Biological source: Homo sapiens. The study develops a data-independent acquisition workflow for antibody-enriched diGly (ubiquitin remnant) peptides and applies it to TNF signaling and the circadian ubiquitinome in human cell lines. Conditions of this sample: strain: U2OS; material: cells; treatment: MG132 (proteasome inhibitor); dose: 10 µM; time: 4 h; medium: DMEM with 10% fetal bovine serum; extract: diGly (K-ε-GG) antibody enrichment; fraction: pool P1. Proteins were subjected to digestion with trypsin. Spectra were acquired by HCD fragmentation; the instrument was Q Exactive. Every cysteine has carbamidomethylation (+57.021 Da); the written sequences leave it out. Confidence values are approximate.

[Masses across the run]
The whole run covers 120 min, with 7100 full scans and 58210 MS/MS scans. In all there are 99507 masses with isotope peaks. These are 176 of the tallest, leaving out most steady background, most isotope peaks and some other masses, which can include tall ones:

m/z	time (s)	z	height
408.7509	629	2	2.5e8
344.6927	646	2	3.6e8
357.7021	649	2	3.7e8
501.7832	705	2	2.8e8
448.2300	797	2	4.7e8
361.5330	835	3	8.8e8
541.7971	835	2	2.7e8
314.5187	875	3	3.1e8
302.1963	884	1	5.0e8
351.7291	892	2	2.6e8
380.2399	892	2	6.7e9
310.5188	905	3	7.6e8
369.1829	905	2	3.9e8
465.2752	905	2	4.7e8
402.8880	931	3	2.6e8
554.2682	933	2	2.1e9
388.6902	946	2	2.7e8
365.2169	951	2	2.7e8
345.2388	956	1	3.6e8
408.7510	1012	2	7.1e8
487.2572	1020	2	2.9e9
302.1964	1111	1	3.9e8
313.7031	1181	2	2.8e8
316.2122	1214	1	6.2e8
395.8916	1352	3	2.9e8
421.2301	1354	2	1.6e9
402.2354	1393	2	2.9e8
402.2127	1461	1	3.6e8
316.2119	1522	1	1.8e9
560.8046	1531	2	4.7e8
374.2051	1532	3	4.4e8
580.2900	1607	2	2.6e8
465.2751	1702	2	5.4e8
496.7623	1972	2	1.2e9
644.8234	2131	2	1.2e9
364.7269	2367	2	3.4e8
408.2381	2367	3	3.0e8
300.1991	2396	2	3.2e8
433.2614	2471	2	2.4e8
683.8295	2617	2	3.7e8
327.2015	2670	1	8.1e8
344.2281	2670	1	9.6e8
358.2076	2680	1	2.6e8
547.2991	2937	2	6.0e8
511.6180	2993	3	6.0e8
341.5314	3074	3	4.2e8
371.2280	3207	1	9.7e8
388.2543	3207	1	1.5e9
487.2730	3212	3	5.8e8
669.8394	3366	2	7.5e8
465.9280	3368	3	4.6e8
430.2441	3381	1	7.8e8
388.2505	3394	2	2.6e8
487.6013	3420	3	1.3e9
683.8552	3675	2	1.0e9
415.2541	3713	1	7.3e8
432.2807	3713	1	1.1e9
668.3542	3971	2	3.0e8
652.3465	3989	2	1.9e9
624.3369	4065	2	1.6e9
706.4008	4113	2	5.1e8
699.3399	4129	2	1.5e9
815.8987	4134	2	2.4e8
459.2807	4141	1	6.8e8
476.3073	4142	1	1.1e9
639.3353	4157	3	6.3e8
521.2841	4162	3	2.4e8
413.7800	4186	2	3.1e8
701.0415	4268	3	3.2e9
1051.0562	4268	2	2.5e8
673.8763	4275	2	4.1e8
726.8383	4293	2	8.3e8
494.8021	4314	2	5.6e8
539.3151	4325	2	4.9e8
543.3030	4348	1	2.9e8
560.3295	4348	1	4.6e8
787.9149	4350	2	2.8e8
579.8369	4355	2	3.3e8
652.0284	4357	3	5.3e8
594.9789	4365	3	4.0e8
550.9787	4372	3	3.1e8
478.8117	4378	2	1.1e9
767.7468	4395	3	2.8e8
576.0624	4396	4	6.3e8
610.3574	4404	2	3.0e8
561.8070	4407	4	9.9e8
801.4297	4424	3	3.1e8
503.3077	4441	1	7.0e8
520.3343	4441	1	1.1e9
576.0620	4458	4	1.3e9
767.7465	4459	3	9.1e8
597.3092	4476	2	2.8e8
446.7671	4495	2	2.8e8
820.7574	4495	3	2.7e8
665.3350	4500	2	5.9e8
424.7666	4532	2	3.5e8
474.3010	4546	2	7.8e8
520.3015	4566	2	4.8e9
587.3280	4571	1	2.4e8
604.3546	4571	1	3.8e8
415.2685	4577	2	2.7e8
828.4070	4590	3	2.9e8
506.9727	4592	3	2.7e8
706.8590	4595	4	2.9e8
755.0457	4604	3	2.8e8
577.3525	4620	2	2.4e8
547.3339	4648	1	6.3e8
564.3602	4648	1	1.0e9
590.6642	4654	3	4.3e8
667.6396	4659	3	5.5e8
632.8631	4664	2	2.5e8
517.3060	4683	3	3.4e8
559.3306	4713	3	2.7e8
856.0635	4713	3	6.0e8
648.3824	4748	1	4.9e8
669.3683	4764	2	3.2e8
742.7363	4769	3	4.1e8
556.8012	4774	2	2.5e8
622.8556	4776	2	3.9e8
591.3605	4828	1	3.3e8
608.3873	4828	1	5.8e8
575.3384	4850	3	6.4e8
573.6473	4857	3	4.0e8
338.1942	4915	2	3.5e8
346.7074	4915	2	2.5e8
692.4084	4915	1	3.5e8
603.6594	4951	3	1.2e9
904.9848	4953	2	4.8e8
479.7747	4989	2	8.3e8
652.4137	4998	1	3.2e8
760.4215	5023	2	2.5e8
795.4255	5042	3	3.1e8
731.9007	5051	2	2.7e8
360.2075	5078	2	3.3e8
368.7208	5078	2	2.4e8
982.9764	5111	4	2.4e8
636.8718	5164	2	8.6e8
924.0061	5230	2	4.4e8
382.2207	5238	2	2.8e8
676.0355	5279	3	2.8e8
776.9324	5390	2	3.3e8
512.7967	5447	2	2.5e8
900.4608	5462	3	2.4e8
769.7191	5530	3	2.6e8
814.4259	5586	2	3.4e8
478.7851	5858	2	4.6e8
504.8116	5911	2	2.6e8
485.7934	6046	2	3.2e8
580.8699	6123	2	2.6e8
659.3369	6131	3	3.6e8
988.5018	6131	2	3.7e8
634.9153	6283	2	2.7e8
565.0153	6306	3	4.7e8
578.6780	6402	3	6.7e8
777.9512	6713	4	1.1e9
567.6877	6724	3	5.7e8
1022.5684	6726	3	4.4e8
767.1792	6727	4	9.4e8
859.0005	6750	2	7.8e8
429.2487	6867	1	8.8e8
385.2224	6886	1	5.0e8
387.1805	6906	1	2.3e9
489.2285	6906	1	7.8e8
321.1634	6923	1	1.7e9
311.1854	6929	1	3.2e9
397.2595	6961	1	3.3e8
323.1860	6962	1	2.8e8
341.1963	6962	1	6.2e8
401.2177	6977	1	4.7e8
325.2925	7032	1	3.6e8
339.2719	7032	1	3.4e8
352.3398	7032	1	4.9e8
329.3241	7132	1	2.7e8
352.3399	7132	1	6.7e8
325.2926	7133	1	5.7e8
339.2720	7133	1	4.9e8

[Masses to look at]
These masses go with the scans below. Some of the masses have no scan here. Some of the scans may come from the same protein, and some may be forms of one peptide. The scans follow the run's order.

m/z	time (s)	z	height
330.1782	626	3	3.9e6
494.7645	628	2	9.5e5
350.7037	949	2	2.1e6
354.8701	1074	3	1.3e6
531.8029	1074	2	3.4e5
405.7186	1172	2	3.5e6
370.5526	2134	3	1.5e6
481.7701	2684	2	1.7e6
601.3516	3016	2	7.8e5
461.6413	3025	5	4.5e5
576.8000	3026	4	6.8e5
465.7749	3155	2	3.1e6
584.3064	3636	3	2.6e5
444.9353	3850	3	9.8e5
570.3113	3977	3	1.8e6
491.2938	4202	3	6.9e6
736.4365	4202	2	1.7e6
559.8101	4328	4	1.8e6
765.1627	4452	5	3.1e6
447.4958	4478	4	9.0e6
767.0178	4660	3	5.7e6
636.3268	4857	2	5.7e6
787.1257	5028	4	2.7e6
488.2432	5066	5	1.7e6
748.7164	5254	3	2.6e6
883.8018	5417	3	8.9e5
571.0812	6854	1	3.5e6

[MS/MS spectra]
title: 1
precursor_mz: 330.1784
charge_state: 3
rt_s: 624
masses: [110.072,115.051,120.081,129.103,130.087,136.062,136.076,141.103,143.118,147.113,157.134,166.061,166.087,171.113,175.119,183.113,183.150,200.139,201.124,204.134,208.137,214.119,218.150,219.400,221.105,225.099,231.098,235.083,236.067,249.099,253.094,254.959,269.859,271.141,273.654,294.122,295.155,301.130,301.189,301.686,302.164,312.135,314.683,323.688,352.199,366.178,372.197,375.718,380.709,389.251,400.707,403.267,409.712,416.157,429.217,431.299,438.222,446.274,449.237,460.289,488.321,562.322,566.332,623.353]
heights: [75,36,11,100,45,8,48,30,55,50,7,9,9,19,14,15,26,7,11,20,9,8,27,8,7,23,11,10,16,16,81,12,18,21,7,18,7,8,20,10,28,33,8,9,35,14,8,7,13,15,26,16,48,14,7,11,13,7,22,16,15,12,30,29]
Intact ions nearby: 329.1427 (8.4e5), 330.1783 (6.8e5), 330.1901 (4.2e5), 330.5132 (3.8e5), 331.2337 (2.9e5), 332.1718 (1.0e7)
Possible identities:
- LDHYK[GG]AK: 0.99
Assignments: 129.103 = y1-H2O; 110.072 = imm. H; 147.113 = y1; 136.076 = imm. Y; 130.087 = y1-NH3; 623.353 = y4; 218.150 = y2; 460.289 = y3; 366.178 = b3; 416.157 = internal DHY; 380.709 = y5++; 438.222 = y6++; 201.124 = a2; 372.197 = y5-NH3++; 429.217 = y6-H2O++; 200.139 = y2-H2O

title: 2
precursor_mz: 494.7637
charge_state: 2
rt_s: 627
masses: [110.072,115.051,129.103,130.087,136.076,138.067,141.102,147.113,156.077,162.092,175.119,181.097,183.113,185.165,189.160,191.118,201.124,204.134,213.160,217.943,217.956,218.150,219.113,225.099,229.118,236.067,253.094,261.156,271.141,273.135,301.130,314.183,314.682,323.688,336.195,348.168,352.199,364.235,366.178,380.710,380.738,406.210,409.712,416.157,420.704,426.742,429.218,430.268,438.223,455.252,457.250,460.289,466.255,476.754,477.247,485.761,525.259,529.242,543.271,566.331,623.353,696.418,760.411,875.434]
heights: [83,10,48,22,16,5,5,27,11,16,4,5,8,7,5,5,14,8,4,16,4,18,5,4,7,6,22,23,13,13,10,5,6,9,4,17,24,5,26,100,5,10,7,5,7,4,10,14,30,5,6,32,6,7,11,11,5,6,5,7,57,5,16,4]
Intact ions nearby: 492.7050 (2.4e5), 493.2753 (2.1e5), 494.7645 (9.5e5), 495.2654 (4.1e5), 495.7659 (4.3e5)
Same neutral mass as scan 1, in a different charge state and at about the same time. Shared peaks include that scan's b3, y1, y2, y3, y4, y5++ and y6++.
Possible identities:
- LDHYK[GG]AK: 0.99
Assignments: 380.710 = y5++; 110.072 = imm. H; 623.353 = y4; 129.103 = y1-H2O; 460.289 = y3; 438.223 = y6++; 147.113 = y1; 366.178 = b3; 253.094 = internal DH; 130.087 = y1-NH3; 218.150 = y2; 348.168 = b3-H2O; 136.076 = imm. Y; 760.411 = y5; 201.124 = a2; 273.135 = internal HY-CO; 485.761 = parent-H2O++; 477.247 = internal YK[GG]A; 301.130 = internal HY; 429.218 = y6-H2O++; 406.210 = internal YK[GG]; 229.118 = b2; 529.242 = b4; 416.157 = internal DHY; 314.183 = internal K[GG]A; 543.271 = internal HYK[GG]; 225.099 = internal DH-CO; 875.434 = y6

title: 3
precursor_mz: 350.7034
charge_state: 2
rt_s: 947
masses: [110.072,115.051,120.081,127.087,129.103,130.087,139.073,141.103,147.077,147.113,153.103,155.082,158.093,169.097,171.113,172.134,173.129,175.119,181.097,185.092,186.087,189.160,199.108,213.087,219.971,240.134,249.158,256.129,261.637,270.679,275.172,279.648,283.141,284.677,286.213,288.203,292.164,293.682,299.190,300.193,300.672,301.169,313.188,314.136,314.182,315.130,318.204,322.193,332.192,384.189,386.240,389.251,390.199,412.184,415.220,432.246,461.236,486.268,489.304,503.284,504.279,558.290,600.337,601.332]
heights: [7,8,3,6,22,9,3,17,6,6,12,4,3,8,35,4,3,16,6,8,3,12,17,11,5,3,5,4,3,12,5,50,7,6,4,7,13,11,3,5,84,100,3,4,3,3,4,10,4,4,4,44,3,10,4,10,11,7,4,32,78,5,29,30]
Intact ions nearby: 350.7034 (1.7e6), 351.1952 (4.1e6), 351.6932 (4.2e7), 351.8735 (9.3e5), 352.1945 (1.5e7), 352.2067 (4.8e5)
Possible identities:
- TPLGGQK: 0.50
- TLPGGAGK: 0.10
Assignments for the leading candidate: 171.113 = a2; 129.103 = y1-H2O; 199.108 = b2; 130.087 = y1-NH3; 181.097 = b2-H2O; 147.113 = y1; 275.172 = y2; 332.192 = y3; 314.182 = y3-H2O

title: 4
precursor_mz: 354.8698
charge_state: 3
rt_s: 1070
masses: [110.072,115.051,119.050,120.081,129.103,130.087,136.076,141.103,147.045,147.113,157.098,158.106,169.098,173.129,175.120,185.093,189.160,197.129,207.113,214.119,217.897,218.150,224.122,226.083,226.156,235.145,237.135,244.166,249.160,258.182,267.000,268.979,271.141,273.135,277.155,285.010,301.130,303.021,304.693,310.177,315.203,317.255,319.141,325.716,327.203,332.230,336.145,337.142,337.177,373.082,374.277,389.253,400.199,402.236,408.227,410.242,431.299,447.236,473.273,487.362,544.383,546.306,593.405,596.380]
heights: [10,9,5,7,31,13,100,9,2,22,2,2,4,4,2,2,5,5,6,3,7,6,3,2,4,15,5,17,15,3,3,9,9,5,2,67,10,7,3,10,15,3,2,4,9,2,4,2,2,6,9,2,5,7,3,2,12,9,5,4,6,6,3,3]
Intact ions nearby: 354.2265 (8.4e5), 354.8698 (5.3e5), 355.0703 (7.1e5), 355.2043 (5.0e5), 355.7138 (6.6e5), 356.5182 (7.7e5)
Possible identities:
- LK[GG]AYASPAK: 0.99
Assignments: 136.076 = imm. Y; 129.103 = y1-H2O; 147.113 = y1; 315.203 = y3; 130.087 = y1-NH3; 402.236 = y4; 218.150 = y2; 473.273 = y5; 158.106 = y3++; 410.242 = b3-NH3

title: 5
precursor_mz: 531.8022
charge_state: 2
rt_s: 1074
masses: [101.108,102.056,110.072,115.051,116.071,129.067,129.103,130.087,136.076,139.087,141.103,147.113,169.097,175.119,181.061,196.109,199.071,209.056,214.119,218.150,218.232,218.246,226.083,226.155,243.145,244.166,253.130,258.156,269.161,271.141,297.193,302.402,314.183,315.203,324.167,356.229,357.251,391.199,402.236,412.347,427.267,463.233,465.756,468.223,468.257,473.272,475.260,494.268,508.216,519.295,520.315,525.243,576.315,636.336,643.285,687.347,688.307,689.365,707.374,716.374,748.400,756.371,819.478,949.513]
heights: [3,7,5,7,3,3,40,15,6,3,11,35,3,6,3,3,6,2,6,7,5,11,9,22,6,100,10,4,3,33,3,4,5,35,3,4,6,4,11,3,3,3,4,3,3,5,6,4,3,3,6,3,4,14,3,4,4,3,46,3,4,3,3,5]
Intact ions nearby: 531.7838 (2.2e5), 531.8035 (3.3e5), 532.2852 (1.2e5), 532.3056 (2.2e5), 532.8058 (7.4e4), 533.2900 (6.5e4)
The same neutral mass as scan 4, at another charge and at about the same time. The peaks in common include that scan's y1, y2, y3, y4 and y5.
Possible identities:
- LK[GG]AYASPAK: 0.99
Assignments: 707.374 = y7; 129.103 = y1-H2O; 147.113 = y1; 315.203 = y3; 130.087 = y1-NH3; 636.336 = y6; 402.236 = y4; 218.150 = y2; 475.260 = y8++; 136.076 = imm. Y; 473.272 = y5; 949.513 = y8; 356.229 = b2; 748.400 = b6; 427.267 = b3; 297.193 = y3-H2O; 689.365 = y7-H2O; 101.108 = imm. K

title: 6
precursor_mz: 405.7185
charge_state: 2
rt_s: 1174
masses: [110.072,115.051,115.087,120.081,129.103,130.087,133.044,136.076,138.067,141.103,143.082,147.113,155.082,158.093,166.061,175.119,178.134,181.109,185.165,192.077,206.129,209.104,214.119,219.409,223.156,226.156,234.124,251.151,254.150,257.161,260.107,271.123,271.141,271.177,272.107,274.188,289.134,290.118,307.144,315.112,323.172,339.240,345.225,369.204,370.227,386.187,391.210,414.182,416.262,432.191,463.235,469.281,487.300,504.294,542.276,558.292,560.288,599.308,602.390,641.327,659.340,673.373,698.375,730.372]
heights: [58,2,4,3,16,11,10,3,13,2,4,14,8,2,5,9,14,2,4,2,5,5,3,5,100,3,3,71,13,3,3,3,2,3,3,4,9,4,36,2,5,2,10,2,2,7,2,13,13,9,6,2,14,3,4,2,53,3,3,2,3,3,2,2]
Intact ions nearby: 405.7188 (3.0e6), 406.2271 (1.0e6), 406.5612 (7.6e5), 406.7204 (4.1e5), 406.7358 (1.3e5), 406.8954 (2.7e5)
Possible identities:
- HLPGVCK: 0.98
Assignments: 223.156 = a2; 251.151 = b2; 110.072 = imm. H; 560.288 = y5; 307.144 = y2; 129.103 = y1-H2O; 147.113 = y1; 414.182 = internal PGVC; 254.150 = internal PGV; 130.087 = y1-NH3; 133.044 = imm. C(cam); 289.134 = y2-H2O; 155.082 = internal PG; 463.235 = y4; 290.118 = y2-NH3; 673.373 = y6; 504.294 = b5; 260.107 = internal VC

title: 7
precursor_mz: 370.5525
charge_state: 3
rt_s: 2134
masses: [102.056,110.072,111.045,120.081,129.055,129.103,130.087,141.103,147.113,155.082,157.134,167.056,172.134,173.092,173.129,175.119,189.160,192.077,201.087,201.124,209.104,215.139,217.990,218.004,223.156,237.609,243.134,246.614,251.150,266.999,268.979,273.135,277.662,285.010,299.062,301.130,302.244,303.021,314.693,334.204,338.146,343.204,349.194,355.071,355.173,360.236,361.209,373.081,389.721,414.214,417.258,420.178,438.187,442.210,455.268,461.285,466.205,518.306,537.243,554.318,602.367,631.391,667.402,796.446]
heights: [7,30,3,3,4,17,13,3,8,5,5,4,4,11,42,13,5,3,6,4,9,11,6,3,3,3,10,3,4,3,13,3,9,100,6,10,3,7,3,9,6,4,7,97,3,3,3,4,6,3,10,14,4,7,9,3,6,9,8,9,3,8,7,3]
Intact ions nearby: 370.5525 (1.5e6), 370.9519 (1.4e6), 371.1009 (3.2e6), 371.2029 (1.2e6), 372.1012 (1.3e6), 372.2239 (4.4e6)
Possible identities:
- SLLELHK[GG]R: 0.99
Assignments: 173.129 = a2; 110.072 = imm. H; 175.119 = y1; 417.258 = y2; 277.662 = y3++; 554.318 = y3; 334.204 = y4++; 455.268 = y6++; 667.402 = y4; 102.056 = imm. E; 389.721 = y5-H2O++; 201.124 = b2; 796.446 = y5

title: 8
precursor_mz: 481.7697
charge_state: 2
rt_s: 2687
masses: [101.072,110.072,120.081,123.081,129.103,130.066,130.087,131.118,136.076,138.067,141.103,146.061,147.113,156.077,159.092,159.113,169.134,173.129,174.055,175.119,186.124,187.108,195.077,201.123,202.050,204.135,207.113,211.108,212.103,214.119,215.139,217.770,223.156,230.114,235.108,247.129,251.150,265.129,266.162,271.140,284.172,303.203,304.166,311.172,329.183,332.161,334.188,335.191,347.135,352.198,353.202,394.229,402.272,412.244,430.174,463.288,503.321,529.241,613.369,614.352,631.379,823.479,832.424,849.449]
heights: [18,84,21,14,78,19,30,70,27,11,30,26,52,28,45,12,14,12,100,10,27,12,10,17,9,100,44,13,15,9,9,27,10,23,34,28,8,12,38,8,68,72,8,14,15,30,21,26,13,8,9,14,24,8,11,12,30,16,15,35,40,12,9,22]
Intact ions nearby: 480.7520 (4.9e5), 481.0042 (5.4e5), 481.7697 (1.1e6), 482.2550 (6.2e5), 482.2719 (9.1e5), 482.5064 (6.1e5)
Possible identities:
- LW[Dioxidation]QTVVGK: 0.90
Assignments: 204.135 = y2; 129.103 = y1-H2O; 303.203 = y3; 147.113 = y1; 159.092 = imm. W; 631.379 = y6; 614.352 = y6-NH3; 332.161 = b2; 130.087 = y1-NH3; 503.321 = y5; 186.124 = y2-H2O; 402.272 = y4; 849.449 = y7; 101.072 = imm. Q; 329.183 = internal QTV; 613.369 = y6-H2O; 311.172 = internal QTV-H2O; 187.108 = y2-NH3; 832.424 = y7-NH3; 304.166 = a2

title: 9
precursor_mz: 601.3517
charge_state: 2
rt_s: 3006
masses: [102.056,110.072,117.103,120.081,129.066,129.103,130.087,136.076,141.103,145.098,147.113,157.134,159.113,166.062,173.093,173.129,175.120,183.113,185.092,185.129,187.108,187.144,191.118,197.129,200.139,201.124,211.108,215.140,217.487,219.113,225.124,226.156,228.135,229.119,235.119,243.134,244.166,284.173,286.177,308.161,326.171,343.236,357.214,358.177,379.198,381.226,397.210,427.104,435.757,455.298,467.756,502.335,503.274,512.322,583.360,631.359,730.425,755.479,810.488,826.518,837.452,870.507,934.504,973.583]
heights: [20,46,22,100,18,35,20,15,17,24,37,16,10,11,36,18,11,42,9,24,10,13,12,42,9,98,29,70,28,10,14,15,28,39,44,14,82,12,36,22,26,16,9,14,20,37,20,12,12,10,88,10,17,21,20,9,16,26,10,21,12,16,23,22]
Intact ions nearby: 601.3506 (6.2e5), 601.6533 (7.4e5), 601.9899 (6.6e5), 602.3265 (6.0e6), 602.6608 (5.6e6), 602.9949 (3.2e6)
Possible identities:
- EVFAGK[GG]IVPK: 0.99
Assignments: 120.081 = imm. F; 201.124 = a2; 244.166 = y2; 229.119 = b2; 147.113 = y1; 129.103 = y1-H2O; 211.108 = b2-H2O; 755.479 = y6; 973.583 = y8; 826.518 = y7; 512.322 = internal GK[GG]IV; 130.087 = y1-NH3; 102.056 = a1; 343.236 = y3; 226.156 = y2-H2O; 358.177 = b3-H2O; 455.298 = internal K[GG]IV

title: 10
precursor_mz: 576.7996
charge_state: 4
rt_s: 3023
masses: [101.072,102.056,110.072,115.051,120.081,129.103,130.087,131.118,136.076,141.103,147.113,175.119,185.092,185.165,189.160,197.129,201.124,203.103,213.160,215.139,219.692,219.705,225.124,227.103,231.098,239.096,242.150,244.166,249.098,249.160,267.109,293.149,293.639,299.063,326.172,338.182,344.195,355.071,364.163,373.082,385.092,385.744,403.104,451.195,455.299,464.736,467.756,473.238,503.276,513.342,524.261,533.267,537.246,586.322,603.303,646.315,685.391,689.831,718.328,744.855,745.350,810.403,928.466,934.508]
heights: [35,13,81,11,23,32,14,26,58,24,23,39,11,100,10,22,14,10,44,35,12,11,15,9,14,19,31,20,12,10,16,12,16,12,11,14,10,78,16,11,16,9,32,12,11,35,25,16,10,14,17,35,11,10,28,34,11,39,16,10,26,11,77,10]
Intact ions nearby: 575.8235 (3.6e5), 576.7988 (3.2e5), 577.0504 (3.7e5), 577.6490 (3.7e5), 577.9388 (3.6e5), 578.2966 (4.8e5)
Possible identities:
- LVK[GG]TELQSPEHPLDQHYR: 0.99
Assignments: 185.165 = a2; 110.072 = imm. H; 928.466 = y7; 136.076 = imm. Y; 213.160 = b2; 689.831 = y11++; 175.119 = y1; 464.736 = y7++; 533.267 = y8++; 101.072 = imm. Q; 646.315 = y10++; 242.150 = internal LQ; 603.303 = y4; 745.350 = y12-NH3++; 524.261 = y8-H2O++; 293.639 = y4-NH3++; 473.238 = internal K[GG]TE; 364.163 = internal PEH; 267.109 = internal EH; 718.328 = y5; 231.098 = internal TE; 338.182 = y2; 102.056 = imm. E; 451.195 = internal SPEH; 249.098 = internal EH-H2O; 810.403 = y13++; 326.172 = internal PLD; 455.299 = b3; 685.391 = b5; 185.092 = internal SP; 344.195 = internal K[GG]T; 203.103 = internal TE-CO; 586.322 = internal K[GG]TEL; 744.855 = y12-H2O++; 227.103 = internal PE

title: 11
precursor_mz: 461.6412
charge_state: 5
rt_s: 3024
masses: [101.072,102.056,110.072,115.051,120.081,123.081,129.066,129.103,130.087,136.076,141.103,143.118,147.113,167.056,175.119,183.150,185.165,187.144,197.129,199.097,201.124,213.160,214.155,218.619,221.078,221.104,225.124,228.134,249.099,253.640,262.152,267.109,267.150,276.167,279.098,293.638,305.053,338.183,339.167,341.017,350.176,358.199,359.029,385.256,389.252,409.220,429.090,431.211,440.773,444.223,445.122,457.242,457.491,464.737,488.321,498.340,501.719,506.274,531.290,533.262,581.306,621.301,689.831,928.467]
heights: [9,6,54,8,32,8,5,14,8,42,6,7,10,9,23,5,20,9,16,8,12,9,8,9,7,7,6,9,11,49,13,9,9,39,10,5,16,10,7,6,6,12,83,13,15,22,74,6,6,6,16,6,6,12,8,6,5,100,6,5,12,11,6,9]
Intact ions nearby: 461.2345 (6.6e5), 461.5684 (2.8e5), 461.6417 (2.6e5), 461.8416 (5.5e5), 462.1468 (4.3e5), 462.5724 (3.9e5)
The same neutral mass as scan 10, in a different charge state and at about the same time. The peaks in common include that scan's b2, y1, y2, y7, y7++, y8++ and y11++.
Possible identities:
- LVK[GG]TELQSPEHPLDQHYR: 0.90
Assignments: 110.072 = imm. H; 136.076 = imm. Y; 175.119 = y1; 185.165 = a2; 464.737 = y7++; 338.183 = y2; 213.160 = b2; 928.467 = y7; 101.072 = imm. Q; 431.211 = y10+++; 689.831 = y11++; 102.056 = imm. E; 293.638 = y4-NH3++; 533.262 = y8++

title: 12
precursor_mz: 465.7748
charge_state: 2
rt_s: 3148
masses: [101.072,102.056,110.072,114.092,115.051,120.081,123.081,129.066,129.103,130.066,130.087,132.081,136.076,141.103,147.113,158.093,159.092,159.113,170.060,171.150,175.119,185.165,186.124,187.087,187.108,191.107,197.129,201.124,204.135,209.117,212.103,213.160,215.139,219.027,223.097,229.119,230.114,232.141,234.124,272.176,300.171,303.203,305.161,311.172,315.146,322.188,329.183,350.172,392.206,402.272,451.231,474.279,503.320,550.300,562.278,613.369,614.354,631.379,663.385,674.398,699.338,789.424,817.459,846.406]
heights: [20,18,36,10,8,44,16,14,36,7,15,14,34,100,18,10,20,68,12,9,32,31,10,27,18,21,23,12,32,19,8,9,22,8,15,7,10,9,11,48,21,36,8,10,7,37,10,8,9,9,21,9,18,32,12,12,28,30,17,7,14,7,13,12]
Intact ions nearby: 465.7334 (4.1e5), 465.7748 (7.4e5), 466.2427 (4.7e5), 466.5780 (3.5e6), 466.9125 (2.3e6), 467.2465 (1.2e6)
Against scan 8, the neutral mass is about 31.99 Da lighter. Shared peaks include that scan's y1, y2, y3, y4, y5 and y6. Shifted by that mass: that scan's b2 to 300.171, y7 to 817.459.
Possible identities:
- LWQTVVGK: 0.99
Assignments: 272.176 = a2; 129.103 = y1-H2O; 303.203 = y3; 204.135 = y2; 631.379 = y6; 614.354 = y6-NH3; 300.171 = b2; 159.092 = imm. W; 101.072 = imm. Q; 187.108 = y2-NH3; 147.113 = y1; 503.320 = y5; 130.087 = y1-NH3; 817.459 = y7; 613.369 = y6-H2O; 186.124 = y2-H2O; 329.183 = internal QTV; 311.172 = internal QTV-H2O; 402.272 = y4

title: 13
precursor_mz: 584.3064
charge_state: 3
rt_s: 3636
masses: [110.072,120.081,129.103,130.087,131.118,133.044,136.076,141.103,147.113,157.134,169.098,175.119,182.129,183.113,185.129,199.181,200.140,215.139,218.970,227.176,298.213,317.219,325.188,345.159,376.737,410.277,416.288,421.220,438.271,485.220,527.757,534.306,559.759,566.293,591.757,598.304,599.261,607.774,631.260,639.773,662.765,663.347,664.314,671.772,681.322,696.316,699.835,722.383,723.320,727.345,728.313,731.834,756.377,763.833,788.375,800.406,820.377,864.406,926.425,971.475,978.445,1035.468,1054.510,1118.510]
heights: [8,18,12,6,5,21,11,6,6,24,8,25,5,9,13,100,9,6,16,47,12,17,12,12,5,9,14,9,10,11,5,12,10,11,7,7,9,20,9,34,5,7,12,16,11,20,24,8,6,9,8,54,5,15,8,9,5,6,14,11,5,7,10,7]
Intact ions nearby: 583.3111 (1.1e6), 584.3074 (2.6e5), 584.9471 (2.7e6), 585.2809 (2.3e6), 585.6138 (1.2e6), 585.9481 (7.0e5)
Possible identities:
- IEK[GG]NILSSADYVER: 0.90
Assignments: 175.119 = y1; 926.425 = y8; 566.293 = y4; 681.322 = y5; 136.076 = imm. Y; 215.139 = a2
Looks chimeric with: ILALCM[Oxidation]GNHELYM[Oxidation]R [z=3] - 227.176 = b2; 298.213 = b3; 485.220 = y3; 598.304 = y4; 727.345 = y5; 864.406 = y6; 978.445 = y7; 1035.468 = y8

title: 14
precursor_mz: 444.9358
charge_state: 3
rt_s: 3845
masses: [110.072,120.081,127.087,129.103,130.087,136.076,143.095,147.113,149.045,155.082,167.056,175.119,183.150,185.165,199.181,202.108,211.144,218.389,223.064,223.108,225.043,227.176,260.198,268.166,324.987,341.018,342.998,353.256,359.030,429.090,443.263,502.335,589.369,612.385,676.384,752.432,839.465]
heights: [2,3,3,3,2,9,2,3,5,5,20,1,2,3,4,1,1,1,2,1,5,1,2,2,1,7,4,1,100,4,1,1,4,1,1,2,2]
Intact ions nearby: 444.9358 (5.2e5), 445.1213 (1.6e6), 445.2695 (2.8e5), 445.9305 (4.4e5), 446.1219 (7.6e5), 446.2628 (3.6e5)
Possible identities:
- ILGPLSYSK[GG]IK: 0.90
Assignments: 136.076 = imm. Y; 199.181 = a2; 589.369 = y4; 129.103 = y1-H2O; 147.113 = y1; 839.465 = y6; 260.198 = y2; 130.087 = y1-NH3; 752.432 = y5; 227.176 = b2; 502.335 = y3

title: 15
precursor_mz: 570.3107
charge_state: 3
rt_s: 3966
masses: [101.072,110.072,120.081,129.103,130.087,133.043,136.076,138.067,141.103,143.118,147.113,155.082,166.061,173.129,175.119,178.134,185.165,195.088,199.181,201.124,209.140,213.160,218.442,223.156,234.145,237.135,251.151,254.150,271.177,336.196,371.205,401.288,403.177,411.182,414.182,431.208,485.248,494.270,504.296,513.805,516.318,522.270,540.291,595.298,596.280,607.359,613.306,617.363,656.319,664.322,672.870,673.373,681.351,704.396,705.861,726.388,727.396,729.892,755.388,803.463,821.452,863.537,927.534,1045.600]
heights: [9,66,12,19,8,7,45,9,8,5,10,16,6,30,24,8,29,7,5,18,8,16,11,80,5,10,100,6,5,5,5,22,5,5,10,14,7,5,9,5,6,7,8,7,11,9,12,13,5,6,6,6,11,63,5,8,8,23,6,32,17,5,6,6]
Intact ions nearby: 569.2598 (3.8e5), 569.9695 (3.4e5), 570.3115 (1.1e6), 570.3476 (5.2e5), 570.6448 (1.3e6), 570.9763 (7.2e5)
Against scan 6, the neutral mass is about 898.49 Da heavier. The peaks in common include scan 6's b2 and b5. Shifted by that mass: that scan's y1 to 1045.600 (y8 here).
Possible identities:
- HLPGVCK[GG]VSTDLLR: 0.99
Assignments: 251.151 = b2; 223.156 = a2; 110.072 = imm. H; 704.396 = y6; 803.463 = y7; 175.119 = y1; 729.892 = y12++; 401.288 = y3; 155.082 = internal PG; 617.363 = y5; 414.182 = internal PGVC; 504.296 = b5; 133.043 = imm. C(cam); 254.150 = internal PGV; 664.322 = b6; 516.318 = y4; 1045.600 = y8; 755.388 = internal PGVCK[GG]V; 271.177 = y2-NH3; 656.319 = internal PGVCK[GG]; 403.177 = internal CK[GG]

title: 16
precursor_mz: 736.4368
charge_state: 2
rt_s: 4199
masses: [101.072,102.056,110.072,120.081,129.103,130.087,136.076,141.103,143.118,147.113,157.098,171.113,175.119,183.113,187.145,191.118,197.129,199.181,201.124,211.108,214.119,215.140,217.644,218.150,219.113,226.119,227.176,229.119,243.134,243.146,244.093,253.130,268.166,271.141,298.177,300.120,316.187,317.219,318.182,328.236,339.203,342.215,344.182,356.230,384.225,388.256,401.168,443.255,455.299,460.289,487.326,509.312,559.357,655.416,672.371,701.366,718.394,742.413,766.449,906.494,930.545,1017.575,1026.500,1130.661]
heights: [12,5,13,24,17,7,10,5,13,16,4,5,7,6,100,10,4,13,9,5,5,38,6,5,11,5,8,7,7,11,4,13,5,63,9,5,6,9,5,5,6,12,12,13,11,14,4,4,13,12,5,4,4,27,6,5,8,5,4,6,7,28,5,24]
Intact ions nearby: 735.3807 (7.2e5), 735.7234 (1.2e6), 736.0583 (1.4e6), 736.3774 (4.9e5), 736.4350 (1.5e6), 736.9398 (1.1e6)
Possible identities:
- VK[GG]ISFQPAVAGIK: 0.99
Assignments: 1017.575 = y10; 655.416 = y7; 1130.661 = y11; 120.081 = imm. F; 129.103 = y1-H2O; 147.113 = y1; 388.256 = y4; 455.299 = b3; 342.215 = b2; 101.072 = imm. Q; 317.219 = y3; 130.087 = y1-NH3; 930.545 = y9; 339.203 = internal PAVA; 672.371 = b5-NH3; 268.166 = internal PAV; 487.326 = y5; 509.312 = internal PAVAGI; 766.449 = y8-NH3

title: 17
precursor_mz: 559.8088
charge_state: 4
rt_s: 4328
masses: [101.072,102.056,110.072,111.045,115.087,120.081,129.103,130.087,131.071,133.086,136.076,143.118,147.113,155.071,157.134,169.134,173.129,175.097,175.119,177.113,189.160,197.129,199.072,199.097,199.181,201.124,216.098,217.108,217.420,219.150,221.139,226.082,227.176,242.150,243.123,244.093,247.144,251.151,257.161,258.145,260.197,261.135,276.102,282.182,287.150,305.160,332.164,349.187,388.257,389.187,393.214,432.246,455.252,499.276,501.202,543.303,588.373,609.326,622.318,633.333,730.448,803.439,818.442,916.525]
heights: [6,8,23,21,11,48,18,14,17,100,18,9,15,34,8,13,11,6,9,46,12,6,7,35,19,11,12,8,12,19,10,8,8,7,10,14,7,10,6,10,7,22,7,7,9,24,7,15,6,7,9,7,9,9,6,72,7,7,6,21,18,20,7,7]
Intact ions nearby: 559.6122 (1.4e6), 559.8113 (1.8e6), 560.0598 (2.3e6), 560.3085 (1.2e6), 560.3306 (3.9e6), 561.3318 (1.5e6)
Possible identities:
- NEYSIPK[GG]HINPVAASLIQK: 0.90
Assignments: 110.072 = imm. H; 129.103 = y1-H2O; 136.076 = imm. Y; 730.448 = y7; 147.113 = y1; 244.093 = b2; 130.087 = y1-NH3; 216.098 = a2; 258.145 = y2-NH3; 102.056 = imm. E; 226.082 = b2-H2O; 588.373 = y5; 257.161 = y2-H2O; 388.257 = y3; 101.072 = imm. Q

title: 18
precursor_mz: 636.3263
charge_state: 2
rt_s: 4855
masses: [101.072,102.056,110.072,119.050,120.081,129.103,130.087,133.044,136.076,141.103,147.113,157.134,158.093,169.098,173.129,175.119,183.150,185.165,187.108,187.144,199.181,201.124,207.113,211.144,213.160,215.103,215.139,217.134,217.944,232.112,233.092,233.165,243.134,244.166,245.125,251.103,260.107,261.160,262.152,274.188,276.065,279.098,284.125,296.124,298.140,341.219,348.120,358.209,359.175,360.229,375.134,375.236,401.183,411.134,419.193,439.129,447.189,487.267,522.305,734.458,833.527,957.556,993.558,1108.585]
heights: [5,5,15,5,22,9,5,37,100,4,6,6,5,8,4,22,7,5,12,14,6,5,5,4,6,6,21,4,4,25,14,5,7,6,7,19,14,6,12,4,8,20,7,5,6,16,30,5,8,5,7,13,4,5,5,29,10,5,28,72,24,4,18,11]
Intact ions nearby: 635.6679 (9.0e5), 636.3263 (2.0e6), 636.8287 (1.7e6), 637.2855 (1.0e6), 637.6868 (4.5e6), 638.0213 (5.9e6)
Possible identities:
- YDCVVLFLSR: 0.99
Assignments: 136.076 = imm. Y; 734.458 = y6; 133.044 = imm. C(cam); 439.129 = b3; 522.305 = y4; 232.112 = internal CV-CO; 833.527 = y7; 175.119 = y1; 120.081 = imm. F; 279.098 = b2; 251.103 = a2; 993.558 = y8; 260.107 = internal CV; 375.236 = y3; 262.152 = y2; 1108.585 = y9; 359.175 = internal CVV; 276.065 = internal DC; 375.134 = internal DCV; 245.125 = y2-NH3; 213.160 = internal VL; 261.160 = internal LF; 201.124 = internal LS; 411.134 = a3; 185.165 = internal VL-CO; 358.209 = y3-NH3; 360.229 = internal VLF; 158.093 = y1-NH3; 233.165 = internal LF-CO; 173.129 = internal LS-CO

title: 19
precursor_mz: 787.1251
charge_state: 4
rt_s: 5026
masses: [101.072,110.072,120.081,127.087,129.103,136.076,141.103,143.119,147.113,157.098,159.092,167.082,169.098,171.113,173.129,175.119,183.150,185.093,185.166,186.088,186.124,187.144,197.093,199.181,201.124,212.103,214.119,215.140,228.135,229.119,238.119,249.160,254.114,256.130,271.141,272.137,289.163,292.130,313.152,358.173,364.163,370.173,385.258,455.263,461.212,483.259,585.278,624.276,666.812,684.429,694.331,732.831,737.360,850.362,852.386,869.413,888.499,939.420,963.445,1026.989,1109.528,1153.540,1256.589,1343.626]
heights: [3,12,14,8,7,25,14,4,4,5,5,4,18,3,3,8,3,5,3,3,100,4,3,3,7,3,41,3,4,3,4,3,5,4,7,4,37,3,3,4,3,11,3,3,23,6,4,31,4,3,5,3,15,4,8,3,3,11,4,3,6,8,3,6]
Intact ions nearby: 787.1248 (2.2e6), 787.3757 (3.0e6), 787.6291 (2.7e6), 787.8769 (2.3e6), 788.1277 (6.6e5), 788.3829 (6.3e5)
Possible identities:
- NVGSPSANIPEHWHYISFGLSDLYGDNR: 0.99
Assignments: 186.124 = a2; 214.119 = b2; 289.163 = y2; 624.276 = y5; 136.076 = imm. Y; 461.212 = y4; 737.360 = y6; 120.081 = imm. F; 110.072 = imm. H; 370.173 = internal PSAN; 939.420 = y8; 1153.540 = y19++; 852.386 = y7; 175.119 = y1; 201.124 = internal IS; 129.103 = internal VG-CO; 271.141 = b3; 483.259 = internal PSANI; 1109.528 = y10; 1343.626 = y12; 254.114 = b3-NH3; 185.093 = internal SP; 157.098 = internal VG; 159.092 = imm. W; 272.137 = y2-NH3; 358.173 = b4; 238.119 = internal PSA-H2O; 850.362 = internal PEHWHY; 963.445 = y16-NH3++; 143.119 = internal GL-CO; 167.082 = internal SP-H2O; 256.130 = internal PSA; 228.135 = internal NI; 1256.589 = y11; 364.163 = internal PEH; 173.129 = internal IS-CO; 292.130 = internal SFG; 197.093 = b2-NH3; 171.113 = internal GL; 229.119 = internal DL; 186.088 = internal AN

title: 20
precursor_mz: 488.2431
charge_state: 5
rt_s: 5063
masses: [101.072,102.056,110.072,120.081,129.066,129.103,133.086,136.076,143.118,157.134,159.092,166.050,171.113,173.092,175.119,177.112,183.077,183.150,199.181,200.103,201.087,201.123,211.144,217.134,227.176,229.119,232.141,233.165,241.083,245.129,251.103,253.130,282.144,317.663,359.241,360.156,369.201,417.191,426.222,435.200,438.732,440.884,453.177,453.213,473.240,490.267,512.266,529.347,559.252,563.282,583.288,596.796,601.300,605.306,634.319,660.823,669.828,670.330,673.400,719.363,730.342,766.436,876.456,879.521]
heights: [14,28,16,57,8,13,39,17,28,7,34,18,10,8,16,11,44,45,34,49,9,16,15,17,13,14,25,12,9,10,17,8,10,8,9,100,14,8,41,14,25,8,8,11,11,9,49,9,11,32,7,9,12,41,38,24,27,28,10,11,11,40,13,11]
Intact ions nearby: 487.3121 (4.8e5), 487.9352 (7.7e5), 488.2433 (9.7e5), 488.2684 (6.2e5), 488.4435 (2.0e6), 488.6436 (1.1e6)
Possible identities:
- AQPFDLQEAVEWFK[GG]AHGHGR: 0.99
Assignments: 360.156 = internal PFD; 120.081 = imm. F; 200.103 = b2; 512.266 = y8++; 183.077 = b2-NH3; 605.306 = y9++; 426.222 = y4; 634.319 = y6; 159.092 = imm. W; 563.282 = y5; 670.330 = y10++ iso1; 102.056 = imm. E; 143.118 = internal AV-CO; 669.828 = y10++; 232.141 = y2; 438.732 = y7++; 660.823 = y10-H2O++; 217.134 = internal PF-CO; 175.119 = y1; 110.072 = imm. H; 201.123 = internal DL-CO; 369.201 = y3; 229.119 = internal DL; 101.072 = imm. Q; 876.456 = y7; 601.300 = internal PFDLQ; 473.240 = internal PFDL; 559.252 = b5; 719.363 = y11++; 730.342 = internal PFDLQE; 282.144 = y5++; 171.113 = internal AV; 245.129 = internal PF; 596.796 = y9-NH3++; 201.087 = internal EA; 317.663 = y6++; 173.092 = internal EA-CO

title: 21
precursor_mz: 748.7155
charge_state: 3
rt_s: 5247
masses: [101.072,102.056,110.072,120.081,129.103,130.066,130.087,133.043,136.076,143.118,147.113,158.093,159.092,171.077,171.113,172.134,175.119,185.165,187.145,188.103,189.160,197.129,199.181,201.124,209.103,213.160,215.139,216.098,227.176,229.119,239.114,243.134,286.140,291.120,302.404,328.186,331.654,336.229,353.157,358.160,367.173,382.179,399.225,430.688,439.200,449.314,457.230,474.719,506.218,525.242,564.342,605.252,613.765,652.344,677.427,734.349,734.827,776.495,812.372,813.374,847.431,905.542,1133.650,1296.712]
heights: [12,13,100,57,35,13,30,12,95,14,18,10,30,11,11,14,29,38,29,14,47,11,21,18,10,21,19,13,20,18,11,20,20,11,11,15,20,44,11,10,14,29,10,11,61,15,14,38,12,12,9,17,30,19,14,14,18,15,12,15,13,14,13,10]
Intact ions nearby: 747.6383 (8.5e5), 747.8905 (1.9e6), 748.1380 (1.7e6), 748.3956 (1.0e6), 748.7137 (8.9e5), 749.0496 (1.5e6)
Possible identities: no confident match

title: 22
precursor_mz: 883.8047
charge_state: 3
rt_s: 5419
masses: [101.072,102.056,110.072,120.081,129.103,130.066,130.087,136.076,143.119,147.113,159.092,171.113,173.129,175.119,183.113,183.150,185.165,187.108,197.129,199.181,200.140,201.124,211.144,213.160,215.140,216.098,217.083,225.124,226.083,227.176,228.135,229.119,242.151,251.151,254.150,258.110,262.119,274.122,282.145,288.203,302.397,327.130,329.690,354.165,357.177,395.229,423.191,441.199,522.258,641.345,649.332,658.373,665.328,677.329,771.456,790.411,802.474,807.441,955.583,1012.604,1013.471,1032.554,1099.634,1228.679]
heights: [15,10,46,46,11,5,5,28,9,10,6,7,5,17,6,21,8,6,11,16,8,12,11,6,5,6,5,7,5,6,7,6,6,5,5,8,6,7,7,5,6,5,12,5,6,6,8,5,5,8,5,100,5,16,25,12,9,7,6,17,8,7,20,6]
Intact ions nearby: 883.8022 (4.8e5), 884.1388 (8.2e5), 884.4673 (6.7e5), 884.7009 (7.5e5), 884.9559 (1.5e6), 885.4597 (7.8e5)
Possible identities:
- [Gln->pyro-Glu]-QLESVHLK[GG]FNQESGALIPLCLR: 0.99
Assignments: 658.373 = y5; 110.072 = imm. H; 120.081 = imm. F; 771.456 = y6; 183.150 = internal IP-CO; 1099.634 = y10; 175.119 = y1; 1012.604 = y9; 199.181 = internal LI-CO; 677.329 = b6; 101.072 = imm. Q; 790.411 = b7; 329.690 = y5++; 211.144 = internal IP; 197.129 = a2; 102.056 = imm. E; 641.345 = y5-NH3; 258.110 = internal QE; 423.191 = b4-H2O; 225.124 = b2; 274.122 = internal LC; 1032.554 = b8; 955.583 = y8; 216.098 = internal SGA; 1228.679 = y11; 227.176 = internal LI; 262.119 = internal FN; 187.108 = internal SV; 242.151 = internal GAL; 354.165 = b3; 522.258 = b5-H2O; 649.332 = a6; 288.203 = y2; 251.151 = internal HL; 441.199 = b4; 217.083 = internal ES

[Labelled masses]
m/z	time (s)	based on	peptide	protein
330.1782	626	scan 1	LDHYK[GG]AK	PGAM5
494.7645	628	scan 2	LDHYK[GG]AK	PGAM5
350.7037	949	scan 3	TPLGGQK (only a guess)	-
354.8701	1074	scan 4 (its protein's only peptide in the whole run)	LK[GG]AYASPAK	GATD1 (rests on one peptide)
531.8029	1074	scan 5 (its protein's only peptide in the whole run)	LK[GG]AYASPAK	GATD1 (rests on one peptide)
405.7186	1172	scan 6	HLPGVCK	PGAM5
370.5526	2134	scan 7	SLLELHK[GG]R	PLK1
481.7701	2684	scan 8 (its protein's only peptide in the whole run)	LW[Dioxidation]QTVVGK	STRAP (rests on one peptide)
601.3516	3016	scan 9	EVFAGK[GG]IVPK	PLK1
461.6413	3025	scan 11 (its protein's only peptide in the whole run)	LVK[GG]TELQSPEHPLDQHYR	PARP2 (rests on one peptide)
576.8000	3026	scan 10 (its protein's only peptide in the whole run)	LVK[GG]TELQSPEHPLDQHYR	PARP2 (rests on one peptide)
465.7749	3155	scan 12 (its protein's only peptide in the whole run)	LWQTVVGK	STRAP (rests on one peptide)
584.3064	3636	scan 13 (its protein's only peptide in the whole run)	IEK[GG]NILSSADYVER	STX4 (rests on one peptide)
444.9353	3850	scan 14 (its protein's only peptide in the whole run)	ILGPLSYSK[GG]IK	LUM (rests on one peptide)
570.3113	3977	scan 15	HLPGVCK[GG]VSTDLLR	PGAM5
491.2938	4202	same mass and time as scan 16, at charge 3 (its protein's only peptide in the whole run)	VK[GG]ISFQPAVAGIK	ITM2C (rests on one peptide)
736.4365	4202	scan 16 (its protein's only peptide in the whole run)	VK[GG]ISFQPAVAGIK	ITM2C (rests on one peptide)
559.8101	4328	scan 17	NEYSIPK[GG]HINPVAASLIQK	PLK1
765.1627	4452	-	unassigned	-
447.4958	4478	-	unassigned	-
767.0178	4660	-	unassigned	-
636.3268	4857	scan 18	YDCVVLFLSR	EHMT1
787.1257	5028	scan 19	NVGSPSANIPEHWHYISFGLSDLYGDNR	SUFU
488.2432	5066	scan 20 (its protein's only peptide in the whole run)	AQPFDLQEAVEWFK[GG]AHGHGR	SDR42E1 (rests on one peptide)
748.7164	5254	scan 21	unassigned	-
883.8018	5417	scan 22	[Gln->pyro-Glu]-QLESVHLK[GG]FNQESGALIPLCLR	SUFU
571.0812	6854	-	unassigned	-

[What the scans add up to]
- Scans 1, 2, 6 and 15: 3 peptides of Serine/threonine-protein phosphatase PGAM5, mitochondrial (PGAM5, Q96HS1). These scans cover residues 89-95 and 163-176 of its 289 residues.
- Scans 7, 9 and 17: 3 peptides of Serine/threonine-protein kinase PLK1 (PLK1, P53350). These scans cover residues 77-86, 137-144 and 266-284 of its 603 residues.
- Scans 19 and 22: 2 peptides of Suppressor of fused homolog (SUFU, Q9UMX1). These scans cover residues 76-103 and 365-386 of its 484 residues.